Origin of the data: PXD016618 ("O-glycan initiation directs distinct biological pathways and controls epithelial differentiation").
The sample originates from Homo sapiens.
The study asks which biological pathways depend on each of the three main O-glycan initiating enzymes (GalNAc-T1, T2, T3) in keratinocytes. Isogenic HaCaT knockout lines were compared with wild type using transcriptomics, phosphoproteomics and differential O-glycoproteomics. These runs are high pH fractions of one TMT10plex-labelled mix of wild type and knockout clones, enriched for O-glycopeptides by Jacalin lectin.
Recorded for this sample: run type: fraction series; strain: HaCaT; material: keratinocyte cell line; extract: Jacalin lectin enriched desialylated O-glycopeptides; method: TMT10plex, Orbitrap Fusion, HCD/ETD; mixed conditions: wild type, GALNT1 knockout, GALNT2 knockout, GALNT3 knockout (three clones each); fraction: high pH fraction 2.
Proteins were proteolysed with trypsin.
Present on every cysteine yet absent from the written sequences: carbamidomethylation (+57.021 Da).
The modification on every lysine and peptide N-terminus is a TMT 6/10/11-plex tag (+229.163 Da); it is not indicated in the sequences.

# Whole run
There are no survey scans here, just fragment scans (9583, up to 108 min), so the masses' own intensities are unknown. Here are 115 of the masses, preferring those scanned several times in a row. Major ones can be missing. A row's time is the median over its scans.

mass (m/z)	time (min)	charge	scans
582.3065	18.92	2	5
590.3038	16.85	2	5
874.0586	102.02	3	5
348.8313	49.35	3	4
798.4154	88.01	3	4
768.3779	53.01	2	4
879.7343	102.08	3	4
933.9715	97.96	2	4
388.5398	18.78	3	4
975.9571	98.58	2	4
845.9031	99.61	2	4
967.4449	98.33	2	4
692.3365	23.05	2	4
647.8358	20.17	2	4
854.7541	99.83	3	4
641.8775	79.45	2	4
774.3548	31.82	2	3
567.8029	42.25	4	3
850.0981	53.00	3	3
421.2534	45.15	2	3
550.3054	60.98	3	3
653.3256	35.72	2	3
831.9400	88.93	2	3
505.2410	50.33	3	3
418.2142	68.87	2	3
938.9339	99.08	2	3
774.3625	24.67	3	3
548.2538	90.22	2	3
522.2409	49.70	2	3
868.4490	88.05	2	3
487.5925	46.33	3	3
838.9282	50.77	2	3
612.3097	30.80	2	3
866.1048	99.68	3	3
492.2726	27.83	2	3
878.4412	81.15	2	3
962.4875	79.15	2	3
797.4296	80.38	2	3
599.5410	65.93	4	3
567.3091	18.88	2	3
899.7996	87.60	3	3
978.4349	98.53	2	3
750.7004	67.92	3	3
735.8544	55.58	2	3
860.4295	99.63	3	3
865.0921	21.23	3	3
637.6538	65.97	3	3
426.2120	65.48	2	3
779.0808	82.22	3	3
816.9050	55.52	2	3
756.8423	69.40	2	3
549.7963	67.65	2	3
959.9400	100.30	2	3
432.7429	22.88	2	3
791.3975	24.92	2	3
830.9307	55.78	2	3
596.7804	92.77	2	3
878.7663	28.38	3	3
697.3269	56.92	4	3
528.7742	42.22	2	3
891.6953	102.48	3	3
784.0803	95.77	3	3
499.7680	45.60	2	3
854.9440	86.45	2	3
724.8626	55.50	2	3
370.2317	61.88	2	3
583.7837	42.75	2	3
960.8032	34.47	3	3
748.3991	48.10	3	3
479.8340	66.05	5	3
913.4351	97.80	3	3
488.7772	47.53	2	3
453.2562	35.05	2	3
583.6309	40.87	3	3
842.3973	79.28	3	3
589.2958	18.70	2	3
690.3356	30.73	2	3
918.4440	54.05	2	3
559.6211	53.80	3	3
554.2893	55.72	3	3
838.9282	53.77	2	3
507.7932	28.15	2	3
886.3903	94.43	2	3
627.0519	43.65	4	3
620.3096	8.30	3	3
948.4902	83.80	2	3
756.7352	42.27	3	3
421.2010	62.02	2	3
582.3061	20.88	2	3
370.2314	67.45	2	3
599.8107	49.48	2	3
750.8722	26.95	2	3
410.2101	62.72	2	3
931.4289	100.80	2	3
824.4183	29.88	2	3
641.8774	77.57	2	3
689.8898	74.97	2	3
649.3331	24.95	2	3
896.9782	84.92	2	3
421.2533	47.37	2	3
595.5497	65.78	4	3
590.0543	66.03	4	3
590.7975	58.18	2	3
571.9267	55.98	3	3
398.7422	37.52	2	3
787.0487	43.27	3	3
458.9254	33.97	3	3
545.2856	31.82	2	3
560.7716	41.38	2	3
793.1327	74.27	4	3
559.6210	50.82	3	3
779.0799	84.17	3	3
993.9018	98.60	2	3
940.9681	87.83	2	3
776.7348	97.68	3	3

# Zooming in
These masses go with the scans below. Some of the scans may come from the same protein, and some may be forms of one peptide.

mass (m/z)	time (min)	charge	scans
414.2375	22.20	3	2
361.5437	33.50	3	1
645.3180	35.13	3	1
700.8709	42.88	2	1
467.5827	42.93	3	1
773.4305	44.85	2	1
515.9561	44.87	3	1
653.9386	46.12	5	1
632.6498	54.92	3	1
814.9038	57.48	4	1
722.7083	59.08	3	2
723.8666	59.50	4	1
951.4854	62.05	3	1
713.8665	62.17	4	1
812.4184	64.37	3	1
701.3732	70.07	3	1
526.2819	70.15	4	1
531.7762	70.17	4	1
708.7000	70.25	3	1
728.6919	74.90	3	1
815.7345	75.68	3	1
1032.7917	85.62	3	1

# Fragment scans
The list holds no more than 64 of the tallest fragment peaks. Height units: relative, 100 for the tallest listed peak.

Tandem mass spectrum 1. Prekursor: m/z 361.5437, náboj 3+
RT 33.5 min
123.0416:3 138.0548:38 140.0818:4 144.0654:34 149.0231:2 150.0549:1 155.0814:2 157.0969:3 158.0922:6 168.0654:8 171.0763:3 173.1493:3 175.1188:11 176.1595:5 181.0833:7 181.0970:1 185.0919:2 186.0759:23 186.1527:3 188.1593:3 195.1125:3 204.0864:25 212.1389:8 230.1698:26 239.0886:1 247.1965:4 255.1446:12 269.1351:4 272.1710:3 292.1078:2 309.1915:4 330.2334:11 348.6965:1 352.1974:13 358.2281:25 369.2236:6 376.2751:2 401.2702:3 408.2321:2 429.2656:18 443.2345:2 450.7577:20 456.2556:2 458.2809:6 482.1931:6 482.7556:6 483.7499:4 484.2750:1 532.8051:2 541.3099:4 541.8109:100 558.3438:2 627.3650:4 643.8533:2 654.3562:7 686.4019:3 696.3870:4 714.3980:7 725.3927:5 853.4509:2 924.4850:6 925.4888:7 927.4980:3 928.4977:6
Matched peaks:
158.0922 y(1)-NH3
175.1188 y(1)
230.1698 intact tag
255.1446 y(2)-NH3
272.1710 y(2)
330.2334 a(1)
352.1974 y(3)-NH3
358.2281 b(1)
369.2236 y(3)
401.2702 a(2)
429.2656 b(2)
456.2556 y(4)
541.8109 parent^2+
627.3650 b(4)
654.3562 y(6)
686.4019 a(5)
696.3870 b(5)-H2O
714.3980 b(5)
725.3927 y(7)
First choice: QAPTSPPR - 0.99
From: Immunoglobulin superfamily member 8 (IGSF8, Q969P0)

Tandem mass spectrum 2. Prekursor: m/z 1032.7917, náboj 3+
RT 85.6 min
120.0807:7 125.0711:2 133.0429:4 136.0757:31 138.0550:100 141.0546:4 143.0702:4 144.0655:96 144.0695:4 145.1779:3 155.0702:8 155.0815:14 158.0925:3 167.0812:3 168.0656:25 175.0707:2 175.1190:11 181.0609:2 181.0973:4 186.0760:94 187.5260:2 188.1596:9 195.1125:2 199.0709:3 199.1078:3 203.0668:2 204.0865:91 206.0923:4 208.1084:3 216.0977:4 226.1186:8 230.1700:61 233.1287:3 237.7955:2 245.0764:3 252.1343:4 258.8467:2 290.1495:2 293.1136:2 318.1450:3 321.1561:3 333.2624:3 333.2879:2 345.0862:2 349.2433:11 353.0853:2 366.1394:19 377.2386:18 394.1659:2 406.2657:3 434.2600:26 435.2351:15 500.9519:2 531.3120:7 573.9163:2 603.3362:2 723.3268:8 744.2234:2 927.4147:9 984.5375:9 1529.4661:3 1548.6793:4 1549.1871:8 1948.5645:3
Matched peaks:
120.0807 imm(F)
133.0429 imm(C(cam))
136.0757 imm(Y)
158.0925 y(1)-NH3
175.1190 y(1)
230.1700 intact tag
252.1343 int GPP
318.1450 int PGY
321.1561 y(2)-NH3
349.2433 a(1)
377.2386 b(1)
406.2657 a(2)
434.2600 b(2)
435.2351 y(3)
531.3120 b(3)
723.3268 y(5)
927.4147 y(7)
984.5375 b(8)
First choice: FGPPPTASPGYSDEYEEDGFCQPYR isolated at M+1 - 0.90
From: Inactive tyrosine-protein kinase transmembrane receptor ROR1 (ROR1, Q01973)

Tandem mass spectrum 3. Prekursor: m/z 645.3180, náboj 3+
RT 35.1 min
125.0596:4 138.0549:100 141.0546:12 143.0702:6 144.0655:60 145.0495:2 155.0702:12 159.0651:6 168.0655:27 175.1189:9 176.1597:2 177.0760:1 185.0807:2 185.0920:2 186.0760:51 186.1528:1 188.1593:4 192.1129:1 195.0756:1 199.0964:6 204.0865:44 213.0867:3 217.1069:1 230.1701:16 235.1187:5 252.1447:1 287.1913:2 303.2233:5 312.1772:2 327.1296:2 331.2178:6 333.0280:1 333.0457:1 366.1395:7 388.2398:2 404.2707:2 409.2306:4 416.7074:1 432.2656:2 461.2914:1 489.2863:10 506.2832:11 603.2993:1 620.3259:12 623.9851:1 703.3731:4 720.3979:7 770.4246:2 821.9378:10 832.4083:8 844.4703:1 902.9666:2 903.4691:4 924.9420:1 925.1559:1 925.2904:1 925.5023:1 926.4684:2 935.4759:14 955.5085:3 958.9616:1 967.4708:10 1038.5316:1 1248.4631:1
Matched peaks:
175.1189 y(1)
230.1701 intact tag
303.2233 a(1)
312.1772 y(2)
331.2178 b(1)
404.2707 a(2)
409.2306 y(3)
416.7074 y(7)^2+
432.2656 b(2)
461.2914 a(3)
489.2863 b(3)
506.2832 y(4)
603.2993 y(5)-NH3
620.3259 y(5)
623.9851 parent-CH4SO^3+
770.4246 b(6)
832.4083 y(7)
955.5085 b(8)
967.4708 parent^2+
First choice: TTGPPSGQM(+15.99)PDNPPHR - 0.90
From: Neuferricin (CYB5D2, Q8WUJ1)

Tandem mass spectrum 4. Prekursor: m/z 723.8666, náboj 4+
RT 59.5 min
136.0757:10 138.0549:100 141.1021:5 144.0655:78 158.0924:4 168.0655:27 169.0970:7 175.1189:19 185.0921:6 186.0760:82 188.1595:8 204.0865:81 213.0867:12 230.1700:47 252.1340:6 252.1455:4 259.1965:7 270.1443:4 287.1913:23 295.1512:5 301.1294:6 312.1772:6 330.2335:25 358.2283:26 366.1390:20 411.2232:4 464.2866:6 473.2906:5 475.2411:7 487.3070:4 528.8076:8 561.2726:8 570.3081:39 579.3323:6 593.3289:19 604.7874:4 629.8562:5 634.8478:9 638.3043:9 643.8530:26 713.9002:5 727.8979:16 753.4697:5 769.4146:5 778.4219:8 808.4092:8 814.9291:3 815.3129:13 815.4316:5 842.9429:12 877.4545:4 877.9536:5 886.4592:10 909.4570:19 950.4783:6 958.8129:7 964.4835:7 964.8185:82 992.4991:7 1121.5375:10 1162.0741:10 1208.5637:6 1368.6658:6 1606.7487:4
Matched peaks:
136.0757 imm(Y)
158.0924 y(1)-NH3
175.1189 y(1)
230.1700 intact tag
259.1965 a(1)
270.1443 y(6)^3+
287.1913 b(1)
295.1512 y(2)-NH3
312.1772 y(2)
330.2335 a(2)
358.2283 b(2)
464.2866 b(5)^2+
475.2411 y(3)
528.8076 b(6)^2+
561.2726 y(9)^2+
570.3081 b(4)
593.3289 b(7)^2+
604.7874 y(10)^2+
634.8478 b(8)-H2O^2+
638.3043 y(4)
643.8530 b(8)^2+
727.8979 b(10)^2+
769.4146 b(11)-H2O^2+
778.4219 b(11)^2+
808.4092 y(6)
842.9429 b(12)^2+
877.4545 b(13)-H2O^2+
877.9536 b(13)-NH3^2+
886.4592 b(13)^2+
909.4570 y(7)
964.8185 parent^3+
992.4991 b(15)^2+
1121.5375 y(9)
1162.0741 y(18)^2+
1208.5637 y(10)
1606.7487 y(14)
First choice: GAPN(+0.98)KEETPATESPDTGLYYHR - 0.99
From: Nucleobindin-1 (NUCB1, Q02818)

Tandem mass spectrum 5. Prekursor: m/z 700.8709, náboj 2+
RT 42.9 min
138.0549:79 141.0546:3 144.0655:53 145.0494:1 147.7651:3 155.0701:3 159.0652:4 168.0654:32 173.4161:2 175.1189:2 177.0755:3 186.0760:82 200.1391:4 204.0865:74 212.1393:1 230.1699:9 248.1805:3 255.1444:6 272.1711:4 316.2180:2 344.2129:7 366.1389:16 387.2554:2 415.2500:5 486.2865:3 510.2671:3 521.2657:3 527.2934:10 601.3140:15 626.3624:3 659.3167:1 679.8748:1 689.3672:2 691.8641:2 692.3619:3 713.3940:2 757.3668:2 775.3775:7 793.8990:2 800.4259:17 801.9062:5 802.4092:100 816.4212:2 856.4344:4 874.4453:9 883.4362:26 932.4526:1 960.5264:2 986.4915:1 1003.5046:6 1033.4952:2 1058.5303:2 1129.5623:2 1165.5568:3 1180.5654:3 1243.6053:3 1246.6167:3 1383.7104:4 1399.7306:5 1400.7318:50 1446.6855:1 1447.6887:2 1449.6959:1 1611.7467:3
Matched peaks:
175.1189 y(1)
230.1699 intact tag
255.1444 y(2)-NH3
272.1711 y(2)
316.2180 a(1)
344.2129 b(1)
387.2554 a(2)
415.2500 b(2)
486.2865 b(3)
510.2671 y(5)-NH3
527.2934 y(5)
601.3140 b(4)
626.3624 y(6)
691.8641 parent-H2O^2+
692.3619 parent-NH3^2+
713.3940 y(7)
757.3668 b(6)-H2O
775.3775 b(6)
800.4259 y(8)
856.4344 b(7)-H2O
874.4453 b(7)
986.4915 y(10)
1058.5303 b(9)
1129.5623 b(10)
1400.7318 parent
First choice: NAADSSVPSAPR - 0.99
From: Kunitz-type protease inhibitor 2 (SPINT2, O43291)

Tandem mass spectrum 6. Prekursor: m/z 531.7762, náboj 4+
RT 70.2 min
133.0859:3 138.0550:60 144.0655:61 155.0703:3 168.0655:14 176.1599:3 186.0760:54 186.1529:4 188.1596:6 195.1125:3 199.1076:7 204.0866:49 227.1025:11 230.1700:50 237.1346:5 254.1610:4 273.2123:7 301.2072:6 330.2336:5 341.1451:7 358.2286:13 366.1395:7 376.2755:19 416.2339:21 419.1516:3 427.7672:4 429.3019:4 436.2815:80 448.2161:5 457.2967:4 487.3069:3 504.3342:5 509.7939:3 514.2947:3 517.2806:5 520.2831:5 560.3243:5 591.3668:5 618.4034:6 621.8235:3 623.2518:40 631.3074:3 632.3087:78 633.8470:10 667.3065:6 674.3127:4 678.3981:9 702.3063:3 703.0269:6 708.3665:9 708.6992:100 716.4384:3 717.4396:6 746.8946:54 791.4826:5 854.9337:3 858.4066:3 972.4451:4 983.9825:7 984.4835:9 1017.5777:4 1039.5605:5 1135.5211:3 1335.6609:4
Matched peaks:
230.1700 intact tag
273.2123 a(1)
301.2072 b(1)
341.1451 int PEN
376.2755 y(1)
416.2339 b(2)
487.3069 y(2)-NH3
504.3342 y(2)
517.2806 b(3)
520.2831 y(7)^2+
591.3668 y(3)
632.3087 b(4)
633.8470 y(9)^2+
678.3981 y(4)
702.3063 int PENLPE(+21.98)
708.6992 parent^3+
746.8946 y(11)^2+
791.4826 y(5)
854.9337 y(13)^2+
858.4066 b(6)
972.4451 b(7)
1039.5605 y(7)
First choice: ADTDPENLPEISSQK with a sodium ion in place of a proton (+21.982 Da) (unlocalised) - 0.90
From: Endoplasmic reticulum mannosyl-oligosaccharide 1,2-alpha-mannosidase (MAN1B1, Q9UKM7)

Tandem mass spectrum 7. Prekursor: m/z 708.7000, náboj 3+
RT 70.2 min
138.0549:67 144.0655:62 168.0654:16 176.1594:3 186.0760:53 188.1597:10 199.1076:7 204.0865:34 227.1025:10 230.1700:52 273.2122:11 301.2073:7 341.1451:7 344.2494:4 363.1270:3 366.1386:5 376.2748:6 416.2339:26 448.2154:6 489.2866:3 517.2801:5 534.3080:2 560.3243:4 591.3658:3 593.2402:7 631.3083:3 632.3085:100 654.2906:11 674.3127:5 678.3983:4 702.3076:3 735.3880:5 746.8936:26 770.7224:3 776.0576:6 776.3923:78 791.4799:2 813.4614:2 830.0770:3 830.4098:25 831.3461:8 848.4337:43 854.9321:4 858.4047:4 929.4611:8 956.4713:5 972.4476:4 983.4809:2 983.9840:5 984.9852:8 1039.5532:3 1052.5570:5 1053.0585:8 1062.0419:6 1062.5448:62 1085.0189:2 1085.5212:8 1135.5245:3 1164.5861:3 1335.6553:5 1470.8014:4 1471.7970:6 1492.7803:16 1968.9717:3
The same neutral mass as scan 6, at another charge and at about the same time. The peaks in common include scan 6's b(7), y(1), y(3), y(4), y(5), y(7), y(11)^2+ and y(13)^2+.
Matched peaks:
230.1700 intact tag
273.2122 a(1)
301.2073 b(1)
341.1451 int PEN
376.2748 y(1)
416.2339 b(2)
489.2866 a(3)
517.2801 b(3)
591.3658 y(3)
632.3085 b(4)
678.3983 y(4)
702.3076 int PENLPE(+21.98)
746.8936 y(11)^2+
791.4799 y(5)
830.4098 a(6)
854.9321 y(13)^2+
858.4047 b(6)
972.4476 b(7)
1039.5532 y(7)
1062.5448 parent^2+
1085.5212 b(8)
1492.7803 y(11)
First choice: ADTDPENLPEISSQK with a sodium ion in place of a proton (+21.982 Da); the site is not settled - 0.90
From: Endoplasmic reticulum mannosyl-oligosaccharide 1,2-alpha-mannosidase (MAN1B1, Q9UKM7)

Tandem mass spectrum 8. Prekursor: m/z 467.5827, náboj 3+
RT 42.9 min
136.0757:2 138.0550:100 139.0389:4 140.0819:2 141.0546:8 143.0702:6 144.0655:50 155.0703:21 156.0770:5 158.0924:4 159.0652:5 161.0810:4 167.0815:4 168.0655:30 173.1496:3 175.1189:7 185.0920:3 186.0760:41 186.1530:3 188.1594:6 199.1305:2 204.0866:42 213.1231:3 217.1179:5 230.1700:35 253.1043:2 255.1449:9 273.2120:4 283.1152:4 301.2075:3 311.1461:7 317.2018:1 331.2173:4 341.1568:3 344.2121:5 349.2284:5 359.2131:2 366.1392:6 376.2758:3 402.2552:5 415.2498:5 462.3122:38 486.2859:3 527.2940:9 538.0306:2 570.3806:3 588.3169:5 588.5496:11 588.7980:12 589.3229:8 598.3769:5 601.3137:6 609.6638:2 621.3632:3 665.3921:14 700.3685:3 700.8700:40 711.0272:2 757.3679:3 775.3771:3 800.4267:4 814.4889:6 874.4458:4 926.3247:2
The same neutral mass as scan 5, in a different charge state and at about the same time. Recurring here: scan 5's b(2), b(3), b(4), b(6), b(7), y(1), y(5) and y(8).
Matched peaks:
158.0924 y(1)-NH3
175.1189 y(1)
230.1700 intact tag
255.1449 y(2)-NH3
344.2121 b(1)
415.2498 b(2)
486.2859 b(3)
527.2940 y(5)
601.3137 b(4)
700.8700 parent^2+
757.3679 b(6)-H2O
775.3771 b(6)
800.4267 y(8)
874.4458 b(7)
First choice: NAADSSVPSAPR - 0.90
From: Kunitz-type protease inhibitor 2 (SPINT2, O43291)

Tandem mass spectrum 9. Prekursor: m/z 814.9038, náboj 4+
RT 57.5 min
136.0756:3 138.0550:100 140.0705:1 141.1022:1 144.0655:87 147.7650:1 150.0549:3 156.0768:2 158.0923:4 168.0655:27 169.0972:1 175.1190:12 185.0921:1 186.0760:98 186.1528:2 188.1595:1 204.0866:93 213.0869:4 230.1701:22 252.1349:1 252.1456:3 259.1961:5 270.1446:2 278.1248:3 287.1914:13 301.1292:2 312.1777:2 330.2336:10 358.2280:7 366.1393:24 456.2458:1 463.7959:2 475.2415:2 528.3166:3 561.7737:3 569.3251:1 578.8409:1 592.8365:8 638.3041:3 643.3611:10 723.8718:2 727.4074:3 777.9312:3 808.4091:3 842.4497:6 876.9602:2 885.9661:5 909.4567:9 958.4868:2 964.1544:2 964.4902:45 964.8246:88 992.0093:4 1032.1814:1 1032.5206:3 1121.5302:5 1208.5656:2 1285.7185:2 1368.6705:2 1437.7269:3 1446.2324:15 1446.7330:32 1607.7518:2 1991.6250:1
Matched peaks:
136.0756 imm(Y)
138.0550 HexNAc fragment
141.1022 int AP-CO
144.0655 HexNAc fragment
158.0923 y(1)-NH3
168.0655 HexNAc-2H2O
169.0972 int AP
175.1190 y(1)
185.0921 int SP
186.0760 HexNAc-H2O
204.0866 HexNAc
213.0869 int PD
230.1701 intact tag
259.1961 a(1)
270.1446 y(6)^3+
287.1914 b(1)
301.1292 int YH
312.1777 y(2)
330.2336 a(2)
358.2280 b(2)
366.1393 HexHexNAc
463.7959 b(5)^2+
475.2415 y(3)
528.3166 b(6)^2+
569.3251 b(4)
592.8365 b(7)^2+
638.3041 y(4)
643.3611 b(8)^2+
727.4074 b(10)^2+
777.9312 b(11)^2+
808.4091 y(6)
842.4497 b(12)^2+
876.9602 b(13)-H2O^2+
885.9661 b(13)^2+
909.4567 y(7)
964.4902 Y0^3+
964.8246 Y0^3+ M+1
992.0093 b(15)^2+
1032.1814 Y1^3+
1032.5206 Y1^3+ M+1
1121.5302 y(9)
1208.5656 y(10)
1285.7185 b(8)
1446.2324 Y0^2+
1446.7330 Y0^2+ M+1
First choice: GAPNKEETPATESPDTGLYYHR plus O-linked sugar of composition HexNAc1Hex1 (+365.132 Da), site not determined - 0.90
From: Nucleobindin-1 (NUCB1, Q02818)

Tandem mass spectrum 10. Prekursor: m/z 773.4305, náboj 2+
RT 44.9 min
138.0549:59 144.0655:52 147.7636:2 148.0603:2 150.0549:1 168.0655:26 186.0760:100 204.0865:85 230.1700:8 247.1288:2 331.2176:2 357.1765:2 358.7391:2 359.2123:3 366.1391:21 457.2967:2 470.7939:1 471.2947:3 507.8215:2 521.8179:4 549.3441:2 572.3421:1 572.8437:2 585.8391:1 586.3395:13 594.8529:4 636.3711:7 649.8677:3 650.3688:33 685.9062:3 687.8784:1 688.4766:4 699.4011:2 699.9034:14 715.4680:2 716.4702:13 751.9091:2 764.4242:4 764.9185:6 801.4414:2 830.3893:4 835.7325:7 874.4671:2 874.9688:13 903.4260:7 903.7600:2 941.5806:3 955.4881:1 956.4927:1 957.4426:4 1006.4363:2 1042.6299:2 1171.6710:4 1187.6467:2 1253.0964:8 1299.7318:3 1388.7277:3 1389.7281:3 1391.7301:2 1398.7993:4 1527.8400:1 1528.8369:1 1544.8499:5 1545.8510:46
Matched peaks:
148.0603 y(1)
230.1700 intact tag
247.1288 y(2)
331.2176 a(1)
357.1765 y(3)-H2O
359.2123 b(1)
471.2947 b(4)^2+
521.8179 b(5)^2+
586.3395 b(6)^2+
650.3688 b(7)^2+
688.4766 a(2)
699.9034 b(8)^2+
716.4702 b(2)
764.4242 parent-H2O^2+
764.9185 parent-NH3^2+
830.3893 y(7)
941.5806 b(4)
1042.6299 b(5)
1171.6710 b(6)
1187.6467 y(8)
1299.7318 b(7)
1398.7993 b(8)
1545.8510 parent
First choice: EKPQTEQVE - 0.98
From: Protein-tyrosine sulfotransferase 1 (TPST1, O60507)

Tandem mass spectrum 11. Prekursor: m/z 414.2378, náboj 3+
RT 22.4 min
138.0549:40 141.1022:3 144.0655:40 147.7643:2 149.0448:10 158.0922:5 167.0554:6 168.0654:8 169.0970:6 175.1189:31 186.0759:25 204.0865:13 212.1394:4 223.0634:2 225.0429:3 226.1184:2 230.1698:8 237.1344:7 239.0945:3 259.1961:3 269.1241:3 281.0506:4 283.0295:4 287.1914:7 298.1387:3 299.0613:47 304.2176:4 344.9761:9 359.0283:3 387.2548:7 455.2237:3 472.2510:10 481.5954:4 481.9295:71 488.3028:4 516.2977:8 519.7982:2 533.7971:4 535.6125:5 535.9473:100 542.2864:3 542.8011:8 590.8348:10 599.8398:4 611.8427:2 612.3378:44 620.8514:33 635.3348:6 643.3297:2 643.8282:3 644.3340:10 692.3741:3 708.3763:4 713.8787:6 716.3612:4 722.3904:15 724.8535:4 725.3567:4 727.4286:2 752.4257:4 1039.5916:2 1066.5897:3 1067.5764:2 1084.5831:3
Matched peaks:
158.0922 y(1)-NH3
175.1189 y(1)
230.1698 intact tag
259.1961 a(1)
287.1914 b(1)
387.2548 a(2)
455.2237 y(4)-NH3
472.2510 y(4)
488.3028 a(3)
516.2977 b(3)
533.7971 b(8)^2+
620.8514 parent^2+
708.3763 y(6)-NH3
752.4257 b(5)-NH3
1066.5897 b(8)
First choice: GQTPRPAER - 0.45
From: Neudesin (NENF, Q9UMX5), if the peptide is right

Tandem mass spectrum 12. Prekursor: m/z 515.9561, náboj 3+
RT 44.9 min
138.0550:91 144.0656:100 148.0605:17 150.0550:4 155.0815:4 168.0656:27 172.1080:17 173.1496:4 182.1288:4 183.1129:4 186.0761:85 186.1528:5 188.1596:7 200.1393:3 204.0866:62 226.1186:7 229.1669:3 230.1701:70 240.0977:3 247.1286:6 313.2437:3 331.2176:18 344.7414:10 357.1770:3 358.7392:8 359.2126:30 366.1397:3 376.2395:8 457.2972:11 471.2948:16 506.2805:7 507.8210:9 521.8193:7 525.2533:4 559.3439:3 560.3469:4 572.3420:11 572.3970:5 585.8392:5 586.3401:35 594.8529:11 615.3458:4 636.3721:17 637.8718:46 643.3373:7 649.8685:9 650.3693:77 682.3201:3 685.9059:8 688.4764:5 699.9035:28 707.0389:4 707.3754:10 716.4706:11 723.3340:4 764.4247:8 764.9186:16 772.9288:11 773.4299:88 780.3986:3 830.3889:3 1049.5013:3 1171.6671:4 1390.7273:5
The same neutral mass as scan 10, at another charge and at about the same time. Shared peaks include scan 10's b(5)^2+, b(6), b(6)^2+, b(7)^2+, b(8)^2+, y(1), y(2) and y(7).
Matched peaks:
148.0605 y(1)
230.1701 intact tag
247.1286 y(2)
331.2176 a(1)
357.1770 y(3)-H2O
358.7392 b(2)^2+
359.2126 b(1)
471.2948 b(4)^2+
521.8193 b(5)^2+
586.3401 b(6)^2+
650.3693 b(7)^2+
688.4764 a(2)
699.9035 b(8)^2+
716.4706 b(2)
773.4299 parent^2+
830.3889 y(7)
1171.6671 b(6)
First choice: EKPQTEQVE - 0.99
From: Protein-tyrosine sulfotransferase 1 (TPST1, O60507)

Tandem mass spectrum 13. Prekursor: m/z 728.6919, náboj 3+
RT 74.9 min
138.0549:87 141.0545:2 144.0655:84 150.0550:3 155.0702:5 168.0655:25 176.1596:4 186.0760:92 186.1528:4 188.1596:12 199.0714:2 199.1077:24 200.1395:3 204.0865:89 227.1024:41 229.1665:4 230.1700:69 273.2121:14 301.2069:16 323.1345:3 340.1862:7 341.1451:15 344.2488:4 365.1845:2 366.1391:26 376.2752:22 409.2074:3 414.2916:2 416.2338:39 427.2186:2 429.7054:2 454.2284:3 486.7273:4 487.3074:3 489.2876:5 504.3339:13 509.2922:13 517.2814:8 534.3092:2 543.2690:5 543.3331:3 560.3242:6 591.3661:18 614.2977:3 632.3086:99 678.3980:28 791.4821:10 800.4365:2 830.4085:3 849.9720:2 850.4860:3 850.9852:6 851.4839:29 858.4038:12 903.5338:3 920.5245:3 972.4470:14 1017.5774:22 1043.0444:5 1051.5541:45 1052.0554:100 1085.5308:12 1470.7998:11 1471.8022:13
Matched peaks:
230.1700 intact tag
273.2121 a(1)
301.2069 b(1)
323.1345 int PEN-H2O
340.1862 int LPE
341.1451 int PEN
376.2752 y(1)
416.2338 b(2)
427.2186 y(5)-H2O^2+
454.2284 int PENL
487.3074 y(2)-NH3
489.2876 a(3)
504.3339 y(2)
517.2814 b(3)
591.3661 y(3)
614.2977 b(4)-H2O
632.3086 b(4)
830.4085 a(6)
858.4038 b(6)
972.4470 b(7)
1085.5308 b(8)
First choice: ADTDPENLPEIS(+79.97)SQK isolated at M+2 - 0.90
From: Endoplasmic reticulum mannosyl-oligosaccharide 1,2-alpha-mannosidase (MAN1B1, Q9UKM7)

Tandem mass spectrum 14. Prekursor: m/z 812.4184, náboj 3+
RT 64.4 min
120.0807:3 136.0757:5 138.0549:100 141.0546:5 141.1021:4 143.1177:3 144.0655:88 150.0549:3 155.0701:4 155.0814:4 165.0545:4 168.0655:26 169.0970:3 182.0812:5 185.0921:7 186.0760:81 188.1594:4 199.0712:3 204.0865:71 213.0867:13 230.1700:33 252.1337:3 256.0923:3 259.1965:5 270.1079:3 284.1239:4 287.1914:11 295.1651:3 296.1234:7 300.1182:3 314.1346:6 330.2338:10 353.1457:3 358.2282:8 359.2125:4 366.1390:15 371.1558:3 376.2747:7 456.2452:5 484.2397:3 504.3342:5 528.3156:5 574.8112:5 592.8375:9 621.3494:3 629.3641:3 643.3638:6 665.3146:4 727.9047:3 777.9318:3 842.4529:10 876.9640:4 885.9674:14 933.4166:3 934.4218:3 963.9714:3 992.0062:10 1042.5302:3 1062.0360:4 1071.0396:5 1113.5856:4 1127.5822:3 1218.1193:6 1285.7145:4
Matched peaks:
136.0757 imm(Y)
182.0812 y(1)
230.1700 intact tag
259.1965 a(1)
287.1914 b(1)
295.1651 y(2)
330.2338 a(2)
358.2282 b(2)
528.3156 b(6)^2+
592.8375 b(7)^2+
643.3638 b(8)^2+
665.3146 y(6)
777.9318 b(11)^2+
842.4529 b(12)^2+
876.9640 b(13)-H2O^2+
885.9674 b(13)^2+
992.0062 b(15)^2+
1042.5302 b(16)^2+
1062.0360 b(17)-H2O^2+
1071.0396 b(17)^2+
1127.5822 b(18)^2+
1218.1193 parent^2+
1285.7145 b(8)
First choice: GAPNKEETPATESPDTGLY - 0.99
From: Nucleobindin-1 (NUCB1, Q02818)

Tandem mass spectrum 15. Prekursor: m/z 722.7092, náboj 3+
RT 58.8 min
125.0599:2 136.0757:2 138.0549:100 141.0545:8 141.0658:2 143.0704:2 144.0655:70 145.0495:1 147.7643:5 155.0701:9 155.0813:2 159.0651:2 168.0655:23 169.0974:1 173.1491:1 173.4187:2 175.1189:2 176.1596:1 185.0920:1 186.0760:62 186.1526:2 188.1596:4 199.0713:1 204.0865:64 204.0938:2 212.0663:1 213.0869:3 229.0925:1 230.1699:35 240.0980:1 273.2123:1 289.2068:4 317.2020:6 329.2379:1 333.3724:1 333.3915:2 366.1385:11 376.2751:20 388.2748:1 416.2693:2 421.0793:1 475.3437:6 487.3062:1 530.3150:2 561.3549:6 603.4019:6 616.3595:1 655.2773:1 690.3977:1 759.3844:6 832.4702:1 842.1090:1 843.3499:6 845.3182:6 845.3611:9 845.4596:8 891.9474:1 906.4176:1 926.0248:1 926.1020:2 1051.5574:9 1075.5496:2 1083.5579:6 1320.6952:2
Matched peaks:
230.1699 intact tag
289.2068 a(1)
317.2020 b(1)
376.2751 y(1)
388.2748 a(2)
416.2693 b(2)
475.3437 y(2)
530.3150 b(3)
603.4019 y(4)
759.3844 b(5)
832.4702 y(6)
906.4176 b(6)
1083.5579 parent^2+
First choice: SVNNDM(+15.99)IVTDNN(+0.98)GAVK - 0.55; or SVNNDM(+15.99)IVTDN(+0.98)NGAVK - 0.10
From: TGF-beta receptor type-2 (TGFBR2, P37173), if the peptide is right

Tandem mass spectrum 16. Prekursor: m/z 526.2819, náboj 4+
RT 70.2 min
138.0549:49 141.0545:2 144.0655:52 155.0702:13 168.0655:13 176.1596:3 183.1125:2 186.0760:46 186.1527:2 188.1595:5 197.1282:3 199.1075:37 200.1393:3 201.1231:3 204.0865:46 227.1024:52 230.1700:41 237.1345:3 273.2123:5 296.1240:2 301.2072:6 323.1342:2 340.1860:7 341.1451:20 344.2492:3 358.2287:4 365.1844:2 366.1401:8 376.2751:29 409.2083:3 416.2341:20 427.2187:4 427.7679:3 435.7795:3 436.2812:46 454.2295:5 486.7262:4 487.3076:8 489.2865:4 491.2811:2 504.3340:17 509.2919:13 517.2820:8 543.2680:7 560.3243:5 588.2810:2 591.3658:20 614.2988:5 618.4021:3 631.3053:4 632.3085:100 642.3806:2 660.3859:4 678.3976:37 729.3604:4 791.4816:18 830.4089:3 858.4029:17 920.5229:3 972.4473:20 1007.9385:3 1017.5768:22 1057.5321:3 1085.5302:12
Relative to scan 6, this peptide measures about 21.98 Da lighter. Shared peaks include scan 6's b(4), b(6), b(7), y(1), y(2), y(3), y(4) and y(5). Shifted by that mass, divided by the ion's charge: that scan's y(7) to 1017.5768, y(7)^2+ to 509.2919.
Matched peaks:
183.1125 int IS-H2O
199.1075 int PE-CO
201.1231 int IS
227.1024 int PE
230.1700 intact tag
273.2123 a(1)
301.2072 b(1)
323.1342 int PEN-H2O
340.1860 int LPE
341.1451 int PEN
376.2751 y(1)
416.2341 b(2)
427.2187 int PEIS
454.2295 int PENL
487.3076 y(2)-NH3
489.2865 a(3)
504.3340 y(2)
509.2919 y(7)^2+
517.2820 b(3)
591.3658 y(3)
614.2988 b(4)-H2O
632.3085 b(4)
660.3859 y(4)-H2O
678.3976 y(4)
729.3604 b(5)
791.4816 y(5)
830.4089 a(6)
858.4029 b(6)
920.5229 y(6)
972.4473 b(7)
1017.5768 y(7)
1057.5321 a(8)
1085.5302 b(8)
First choice: ADTDPENLPEISSQK - 0.99
From: Endoplasmic reticulum mannosyl-oligosaccharide 1,2-alpha-mannosidase (MAN1B1, Q9UKM7)

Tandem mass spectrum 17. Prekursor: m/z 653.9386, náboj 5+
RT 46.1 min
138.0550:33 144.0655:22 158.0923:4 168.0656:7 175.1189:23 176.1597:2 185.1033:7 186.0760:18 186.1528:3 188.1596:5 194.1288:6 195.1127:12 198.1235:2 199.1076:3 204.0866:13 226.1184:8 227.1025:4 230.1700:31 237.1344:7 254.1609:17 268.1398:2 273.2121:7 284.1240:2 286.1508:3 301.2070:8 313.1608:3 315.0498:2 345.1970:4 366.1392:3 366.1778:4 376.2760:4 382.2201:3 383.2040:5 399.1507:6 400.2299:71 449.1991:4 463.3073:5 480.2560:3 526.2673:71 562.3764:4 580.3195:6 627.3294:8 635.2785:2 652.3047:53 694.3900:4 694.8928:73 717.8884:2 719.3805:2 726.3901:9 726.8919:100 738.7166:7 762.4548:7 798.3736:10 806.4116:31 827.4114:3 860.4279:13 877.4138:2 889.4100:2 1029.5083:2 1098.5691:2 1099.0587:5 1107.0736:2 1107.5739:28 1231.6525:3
Matched peaks:
158.0923 y(1)-NH3
175.1189 y(1)
230.1700 intact tag
284.1240 int PEG
286.1508 y(2)-NH3
345.1970 b(1)
382.2201 y(3)-H2O
383.2040 y(3)-NH3
399.1507 int PEGD
400.2299 y(3)
480.2560 int PRPE
526.2673 y(9)^2+
652.3047 int PRPEGD
738.7166 b(16)^3+
798.3736 y(7)
889.4100 b(6)
1098.5691 b(16)-H2O^2+
1099.0587 b(16)-NH3^2+
1107.5739 b(16)^2+
First choice: DGTQEEATKRQEAPVDPRPEGDPQR isolated at M+1 - 0.90
From: Endoplasmic reticulum mannosyl-oligosaccharide 1,2-alpha-mannosidase (MAN1B1, Q9UKM7)

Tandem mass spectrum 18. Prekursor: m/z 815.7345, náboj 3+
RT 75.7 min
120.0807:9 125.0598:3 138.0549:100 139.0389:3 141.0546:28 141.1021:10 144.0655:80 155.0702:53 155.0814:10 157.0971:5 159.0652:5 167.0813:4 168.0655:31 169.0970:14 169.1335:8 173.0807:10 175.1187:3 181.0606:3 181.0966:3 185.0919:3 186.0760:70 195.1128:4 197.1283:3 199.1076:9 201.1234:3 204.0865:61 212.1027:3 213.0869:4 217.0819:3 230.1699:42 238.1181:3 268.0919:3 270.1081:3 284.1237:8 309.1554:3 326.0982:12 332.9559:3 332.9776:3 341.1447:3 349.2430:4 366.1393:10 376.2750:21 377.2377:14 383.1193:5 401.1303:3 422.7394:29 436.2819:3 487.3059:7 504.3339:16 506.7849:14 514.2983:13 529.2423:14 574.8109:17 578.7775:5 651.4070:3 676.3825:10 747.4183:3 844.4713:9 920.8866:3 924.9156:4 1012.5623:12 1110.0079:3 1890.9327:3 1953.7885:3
Matched peaks:
120.0807 imm(F)
230.1699 intact tag
349.2430 a(1)
376.2750 y(1)
377.2377 b(1)
422.7394 y(6)^2+
487.3059 y(2)-NH3
504.3339 y(2)
506.7849 y(8)^2+
514.2983 b(2)
676.3825 y(4)
747.4183 y(5)
844.4713 y(6)
1012.5623 y(8)
First choice: FHPDT(+79.97)DDVPVPAPAGDQK isolated at M+1 - 0.85
From: Nucleobindin-1 (NUCB1, Q02818)

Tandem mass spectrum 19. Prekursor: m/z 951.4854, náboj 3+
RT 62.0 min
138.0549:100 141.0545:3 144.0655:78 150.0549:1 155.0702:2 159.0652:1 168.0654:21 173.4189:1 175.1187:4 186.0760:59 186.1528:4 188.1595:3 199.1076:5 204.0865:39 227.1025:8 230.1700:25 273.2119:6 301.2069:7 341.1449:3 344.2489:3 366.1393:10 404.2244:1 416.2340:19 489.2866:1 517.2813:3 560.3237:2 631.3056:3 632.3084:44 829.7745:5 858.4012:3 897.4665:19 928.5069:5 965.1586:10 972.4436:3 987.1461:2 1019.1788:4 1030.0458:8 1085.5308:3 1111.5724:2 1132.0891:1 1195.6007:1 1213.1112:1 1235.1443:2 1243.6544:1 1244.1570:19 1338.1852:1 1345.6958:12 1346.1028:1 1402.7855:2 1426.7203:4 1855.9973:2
Matched peaks:
138.0549 HexNAc fragment
144.0655 HexNAc fragment
168.0654 HexNAc-2H2O
175.1187 y(1)
186.0760 HexNAc-H2O
199.1076 int PE-CO
204.0865 HexNAc
227.1025 int PE
230.1700 intact tag
273.2119 a(1)
301.2069 b(1)
341.1449 int PEN
366.1393 HexHexNAc
404.2244 y(3)
416.2340 b(2)
489.2866 a(3)
517.2813 b(3)
632.3084 b(4)
829.7745 Y0^3+
858.4012 b(6)
897.4665 Y1^3+
928.5069 y(14)^2+
972.4436 b(7)
1085.5308 b(8)
1244.1570 Y0^2+
1345.6958 Y1^2+
1402.7855 y(10)
1426.7203 parent^2+
1855.9973 y(14)
First choice: ADTDPENLPEISSQKTQR with O-linked sugar of composition HexNAc1Hex1 (+365.132 Da); the site is not settled - 0.90
From: Endoplasmic reticulum mannosyl-oligosaccharide 1,2-alpha-mannosidase (MAN1B1, Q9UKM7)

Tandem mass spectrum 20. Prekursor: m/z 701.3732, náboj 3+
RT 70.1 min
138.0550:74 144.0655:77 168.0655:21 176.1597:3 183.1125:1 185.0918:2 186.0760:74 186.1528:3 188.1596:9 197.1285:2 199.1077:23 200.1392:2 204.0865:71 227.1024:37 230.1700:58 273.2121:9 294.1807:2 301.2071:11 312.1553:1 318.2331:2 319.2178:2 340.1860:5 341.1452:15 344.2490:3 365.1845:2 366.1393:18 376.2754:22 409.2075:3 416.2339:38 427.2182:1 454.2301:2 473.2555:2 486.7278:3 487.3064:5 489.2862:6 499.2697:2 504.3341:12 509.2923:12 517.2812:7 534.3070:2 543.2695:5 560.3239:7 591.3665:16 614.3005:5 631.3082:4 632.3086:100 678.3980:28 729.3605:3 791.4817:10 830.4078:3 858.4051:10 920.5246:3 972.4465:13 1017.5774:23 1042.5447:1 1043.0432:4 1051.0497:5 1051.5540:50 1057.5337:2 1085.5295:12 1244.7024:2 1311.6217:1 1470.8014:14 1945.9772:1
Same neutral mass as scan 16, in a different charge state and at about the same time. Recurring here: scan 16's y(1), y(2), y(3), y(4), y(5), y(6), y(7) and y(7)^2+.
Matched peaks:
230.1700 intact tag
273.2121 a(1)
301.2071 b(1)
340.1860 int LPE
341.1452 int PEN
376.2754 y(1)
416.2339 b(2)
427.2182 int PEIS
454.2301 int PENL
487.3064 y(2)-NH3
489.2862 a(3)
499.2697 b(3)-H2O
504.3341 y(2)
509.2923 y(7)^2+
517.2812 b(3)
591.3665 y(3)
614.3005 b(4)-H2O
632.3086 b(4)
678.3980 y(4)
729.3605 b(5)
791.4817 y(5)
830.4078 a(6)
858.4051 b(6)
920.5246 y(6)
972.4465 b(7)
1017.5774 y(7)
1051.5540 parent^2+
1057.5337 a(8)
1085.5295 b(8)
1244.7024 y(9)
1311.6217 b(10)
1470.8014 y(11)
First choice: ADTDPENLPEISSQK - 0.99
From: Endoplasmic reticulum mannosyl-oligosaccharide 1,2-alpha-mannosidase (MAN1B1, Q9UKM7)

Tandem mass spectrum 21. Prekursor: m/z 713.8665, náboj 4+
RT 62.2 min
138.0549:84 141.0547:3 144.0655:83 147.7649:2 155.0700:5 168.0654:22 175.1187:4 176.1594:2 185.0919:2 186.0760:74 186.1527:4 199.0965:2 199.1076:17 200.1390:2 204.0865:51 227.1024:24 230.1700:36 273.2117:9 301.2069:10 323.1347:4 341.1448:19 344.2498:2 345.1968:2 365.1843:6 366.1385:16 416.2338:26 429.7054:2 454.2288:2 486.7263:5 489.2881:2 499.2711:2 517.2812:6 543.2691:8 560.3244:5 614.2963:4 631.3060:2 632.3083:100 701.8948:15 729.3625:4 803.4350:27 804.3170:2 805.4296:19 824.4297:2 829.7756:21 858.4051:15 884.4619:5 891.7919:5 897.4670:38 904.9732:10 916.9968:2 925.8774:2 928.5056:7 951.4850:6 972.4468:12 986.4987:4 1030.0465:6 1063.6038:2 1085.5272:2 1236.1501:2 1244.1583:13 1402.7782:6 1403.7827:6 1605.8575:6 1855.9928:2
Matched peaks:
138.0549 HexNAc fragment
144.0655 HexNAc fragment
168.0654 HexNAc-2H2O
175.1187 y(1)
186.0760 HexNAc-H2O
199.1076 int PE-CO
204.0865 HexNAc
227.1024 int PE
230.1700 intact tag
273.2117 a(1)
301.2069 b(1)
323.1347 int PEN-H2O
341.1448 int PEN
366.1385 HexHexNAc
416.2338 b(2)
454.2288 int PENL
489.2881 a(3)
499.2711 b(3)-H2O
517.2812 b(3)
614.2963 b(4)-H2O
632.3083 b(4)
701.8948 y(10)^2+
729.3625 b(5)
829.7756 Y0^3+
858.4051 b(6)
897.4670 Y1^3+
928.5056 y(14)^2+
951.4850 parent^3+
972.4468 b(7)
1063.6038 y(7)
1085.5272 b(8)
1244.1583 Y0^2+
1402.7782 y(10)
1403.7827 y(10) M+1
1855.9928 y(14)
First choice: ADTDPENLPEISSQKTQR plus O-linked sugar of composition HexNAc1Hex1 (+365.132 Da), site not determined - 0.90
From: Endoplasmic reticulum mannosyl-oligosaccharide 1,2-alpha-mannosidase (MAN1B1, Q9UKM7)

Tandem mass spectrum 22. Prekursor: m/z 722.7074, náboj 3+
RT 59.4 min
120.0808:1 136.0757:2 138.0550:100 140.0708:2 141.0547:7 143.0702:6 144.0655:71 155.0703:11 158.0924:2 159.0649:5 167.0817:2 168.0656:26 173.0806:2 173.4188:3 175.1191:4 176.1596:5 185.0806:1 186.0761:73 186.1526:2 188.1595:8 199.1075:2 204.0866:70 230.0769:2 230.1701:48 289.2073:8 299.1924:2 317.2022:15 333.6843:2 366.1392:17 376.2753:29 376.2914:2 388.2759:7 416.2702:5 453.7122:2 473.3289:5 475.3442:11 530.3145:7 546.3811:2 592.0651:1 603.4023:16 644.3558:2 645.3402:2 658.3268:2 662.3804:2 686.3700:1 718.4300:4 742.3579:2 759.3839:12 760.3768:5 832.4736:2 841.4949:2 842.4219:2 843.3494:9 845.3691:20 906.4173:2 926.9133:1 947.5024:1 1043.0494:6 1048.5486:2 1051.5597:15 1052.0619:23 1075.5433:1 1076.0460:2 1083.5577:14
Matched peaks:
230.1701 intact tag
289.2073 a(1)
317.2022 b(1)
376.2753 y(1)
388.2759 a(2)
416.2702 b(2)
475.3442 y(2)
530.3145 b(3)
546.3811 y(3)
603.4023 y(4)
644.3558 b(4)
718.4300 y(5)
742.3579 b(5)-NH3
759.3839 b(5)
832.4736 y(6)
842.4219 b(6)-CH4SO
906.4173 b(6)
947.5024 y(7)
1048.5486 y(8)
1083.5577 parent^2+
First choice: SVNNDM(+15.99)IVTDNN(+0.98)GAVK - 0.99
From: TGF-beta receptor type-2 (TGFBR2, P37173)

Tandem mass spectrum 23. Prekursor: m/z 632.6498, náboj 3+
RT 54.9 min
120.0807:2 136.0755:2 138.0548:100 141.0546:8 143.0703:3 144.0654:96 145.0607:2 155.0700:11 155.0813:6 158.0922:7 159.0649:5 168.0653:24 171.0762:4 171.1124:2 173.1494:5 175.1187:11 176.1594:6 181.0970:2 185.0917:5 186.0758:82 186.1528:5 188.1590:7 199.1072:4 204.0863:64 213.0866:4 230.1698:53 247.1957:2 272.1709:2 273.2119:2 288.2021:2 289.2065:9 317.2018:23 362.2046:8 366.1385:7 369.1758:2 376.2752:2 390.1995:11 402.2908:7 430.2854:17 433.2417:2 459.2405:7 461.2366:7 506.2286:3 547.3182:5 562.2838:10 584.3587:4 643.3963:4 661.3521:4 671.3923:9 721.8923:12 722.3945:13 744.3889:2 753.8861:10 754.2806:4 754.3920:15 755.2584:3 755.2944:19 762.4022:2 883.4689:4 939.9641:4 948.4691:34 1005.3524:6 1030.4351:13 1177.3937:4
Matched peaks:
158.0922 y(1)-NH3
175.1187 y(1)
230.1698 intact tag
362.2046 a(1)
390.1995 b(1)
433.2417 a(2)
461.2366 b(2)
547.3182 y(5)
562.2838 b(3)
661.3521 b(4)
744.3889 b(5)-H2O
762.4022 b(5)
948.4691 parent^2+
First choice: CATVTENATGDLATSR - 0.90
From: Kunitz-type protease inhibitor 2 (SPINT2, O43291)

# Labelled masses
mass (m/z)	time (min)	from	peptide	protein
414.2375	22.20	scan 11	GQTPRPAER (only a guess)	NENF, if the peptide is right
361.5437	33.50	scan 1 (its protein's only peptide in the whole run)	QAPTSPPR	IGSF8 (rests on one peptide)
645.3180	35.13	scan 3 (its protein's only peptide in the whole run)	TTGPPSGQM(+15.99)PDNPPHR	CYB5D2 (rests on one peptide)
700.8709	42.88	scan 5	NAADSSVPSAPR	SPINT2
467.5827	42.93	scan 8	NAADSSVPSAPR	SPINT2
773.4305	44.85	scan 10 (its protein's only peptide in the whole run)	EKPQTEQVE	TPST1 (rests on one peptide)
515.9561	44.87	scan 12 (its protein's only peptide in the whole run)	EKPQTEQVE	TPST1 (rests on one peptide)
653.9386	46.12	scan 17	DGTQEEATKRQEAPVDPRPEGDPQR isolated at M+1	MAN1B1
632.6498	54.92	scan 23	CATVTENATGDLATSR	SPINT2
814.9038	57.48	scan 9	GAPNKEETPATESPDTGLYYHR and O-linked sugar of composition HexNAc1Hex1 (+365.132 Da), position not fixed by the fragments	NUCB1
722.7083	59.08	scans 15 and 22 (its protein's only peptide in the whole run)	SVNNDM(+15.99)IVTDNN(+0.98)GAVK	TGFBR2 (rests on one peptide)
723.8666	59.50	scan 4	GAPN(+0.98)KEETPATESPDTGLYYHR	NUCB1
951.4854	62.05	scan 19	ADTDPENLPEISSQKTQR and O-linked sugar of composition HexNAc1Hex1 (+365.132 Da), position not fixed by the fragments	MAN1B1
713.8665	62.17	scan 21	ADTDPENLPEISSQKTQR and O-linked sugar of composition HexNAc1Hex1 (+365.132 Da), position not fixed by the fragments	MAN1B1
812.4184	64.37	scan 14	GAPNKEETPATESPDTGLY	NUCB1
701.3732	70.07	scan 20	ADTDPENLPEISSQK	MAN1B1
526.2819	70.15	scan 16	ADTDPENLPEISSQK	MAN1B1
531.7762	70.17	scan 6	ADTDPENLPEISSQK with a sodium ion in place of a proton (+21.982 Da) (unlocalised)	MAN1B1
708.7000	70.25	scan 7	ADTDPENLPEISSQK, carrying a sodium ion in place of a proton (+21.982 Da) at an undetermined site	MAN1B1
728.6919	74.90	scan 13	ADTDPENLPEIS(+79.97)SQK isolated at M+2	MAN1B1
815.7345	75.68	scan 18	FHPDT(+79.97)DDVPVPAPAGDQK isolated at M+1	NUCB1
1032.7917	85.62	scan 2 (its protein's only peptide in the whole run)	FGPPPTASPGYSDEYEEDGFCQPYR isolated at M+1	ROR1 (rests on one peptide)

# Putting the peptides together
- Scans 4, 9, 14 and 18: 3 peptides of Nucleobindin-1 (NUCB1, Q02818). These scans cover residues 32-53 and 422-439 of its 461 residues.
- Scans 5, 8 and 23: 2 peptides of Kunitz-type protease inhibitor 2 (SPINT2, O43291). These scans cover residues 88-115 of its 252 residues.
- Scans 6, 7, 13, 16, 17, 19, 20 and 21: 3 peptides of Endoplasmic reticulum mannosyl-oligosaccharide 1,2-alpha-mannosidase (MAN1B1, Q9UKM7). These scans cover residues 142-159 and 179-203 of its 699 residues.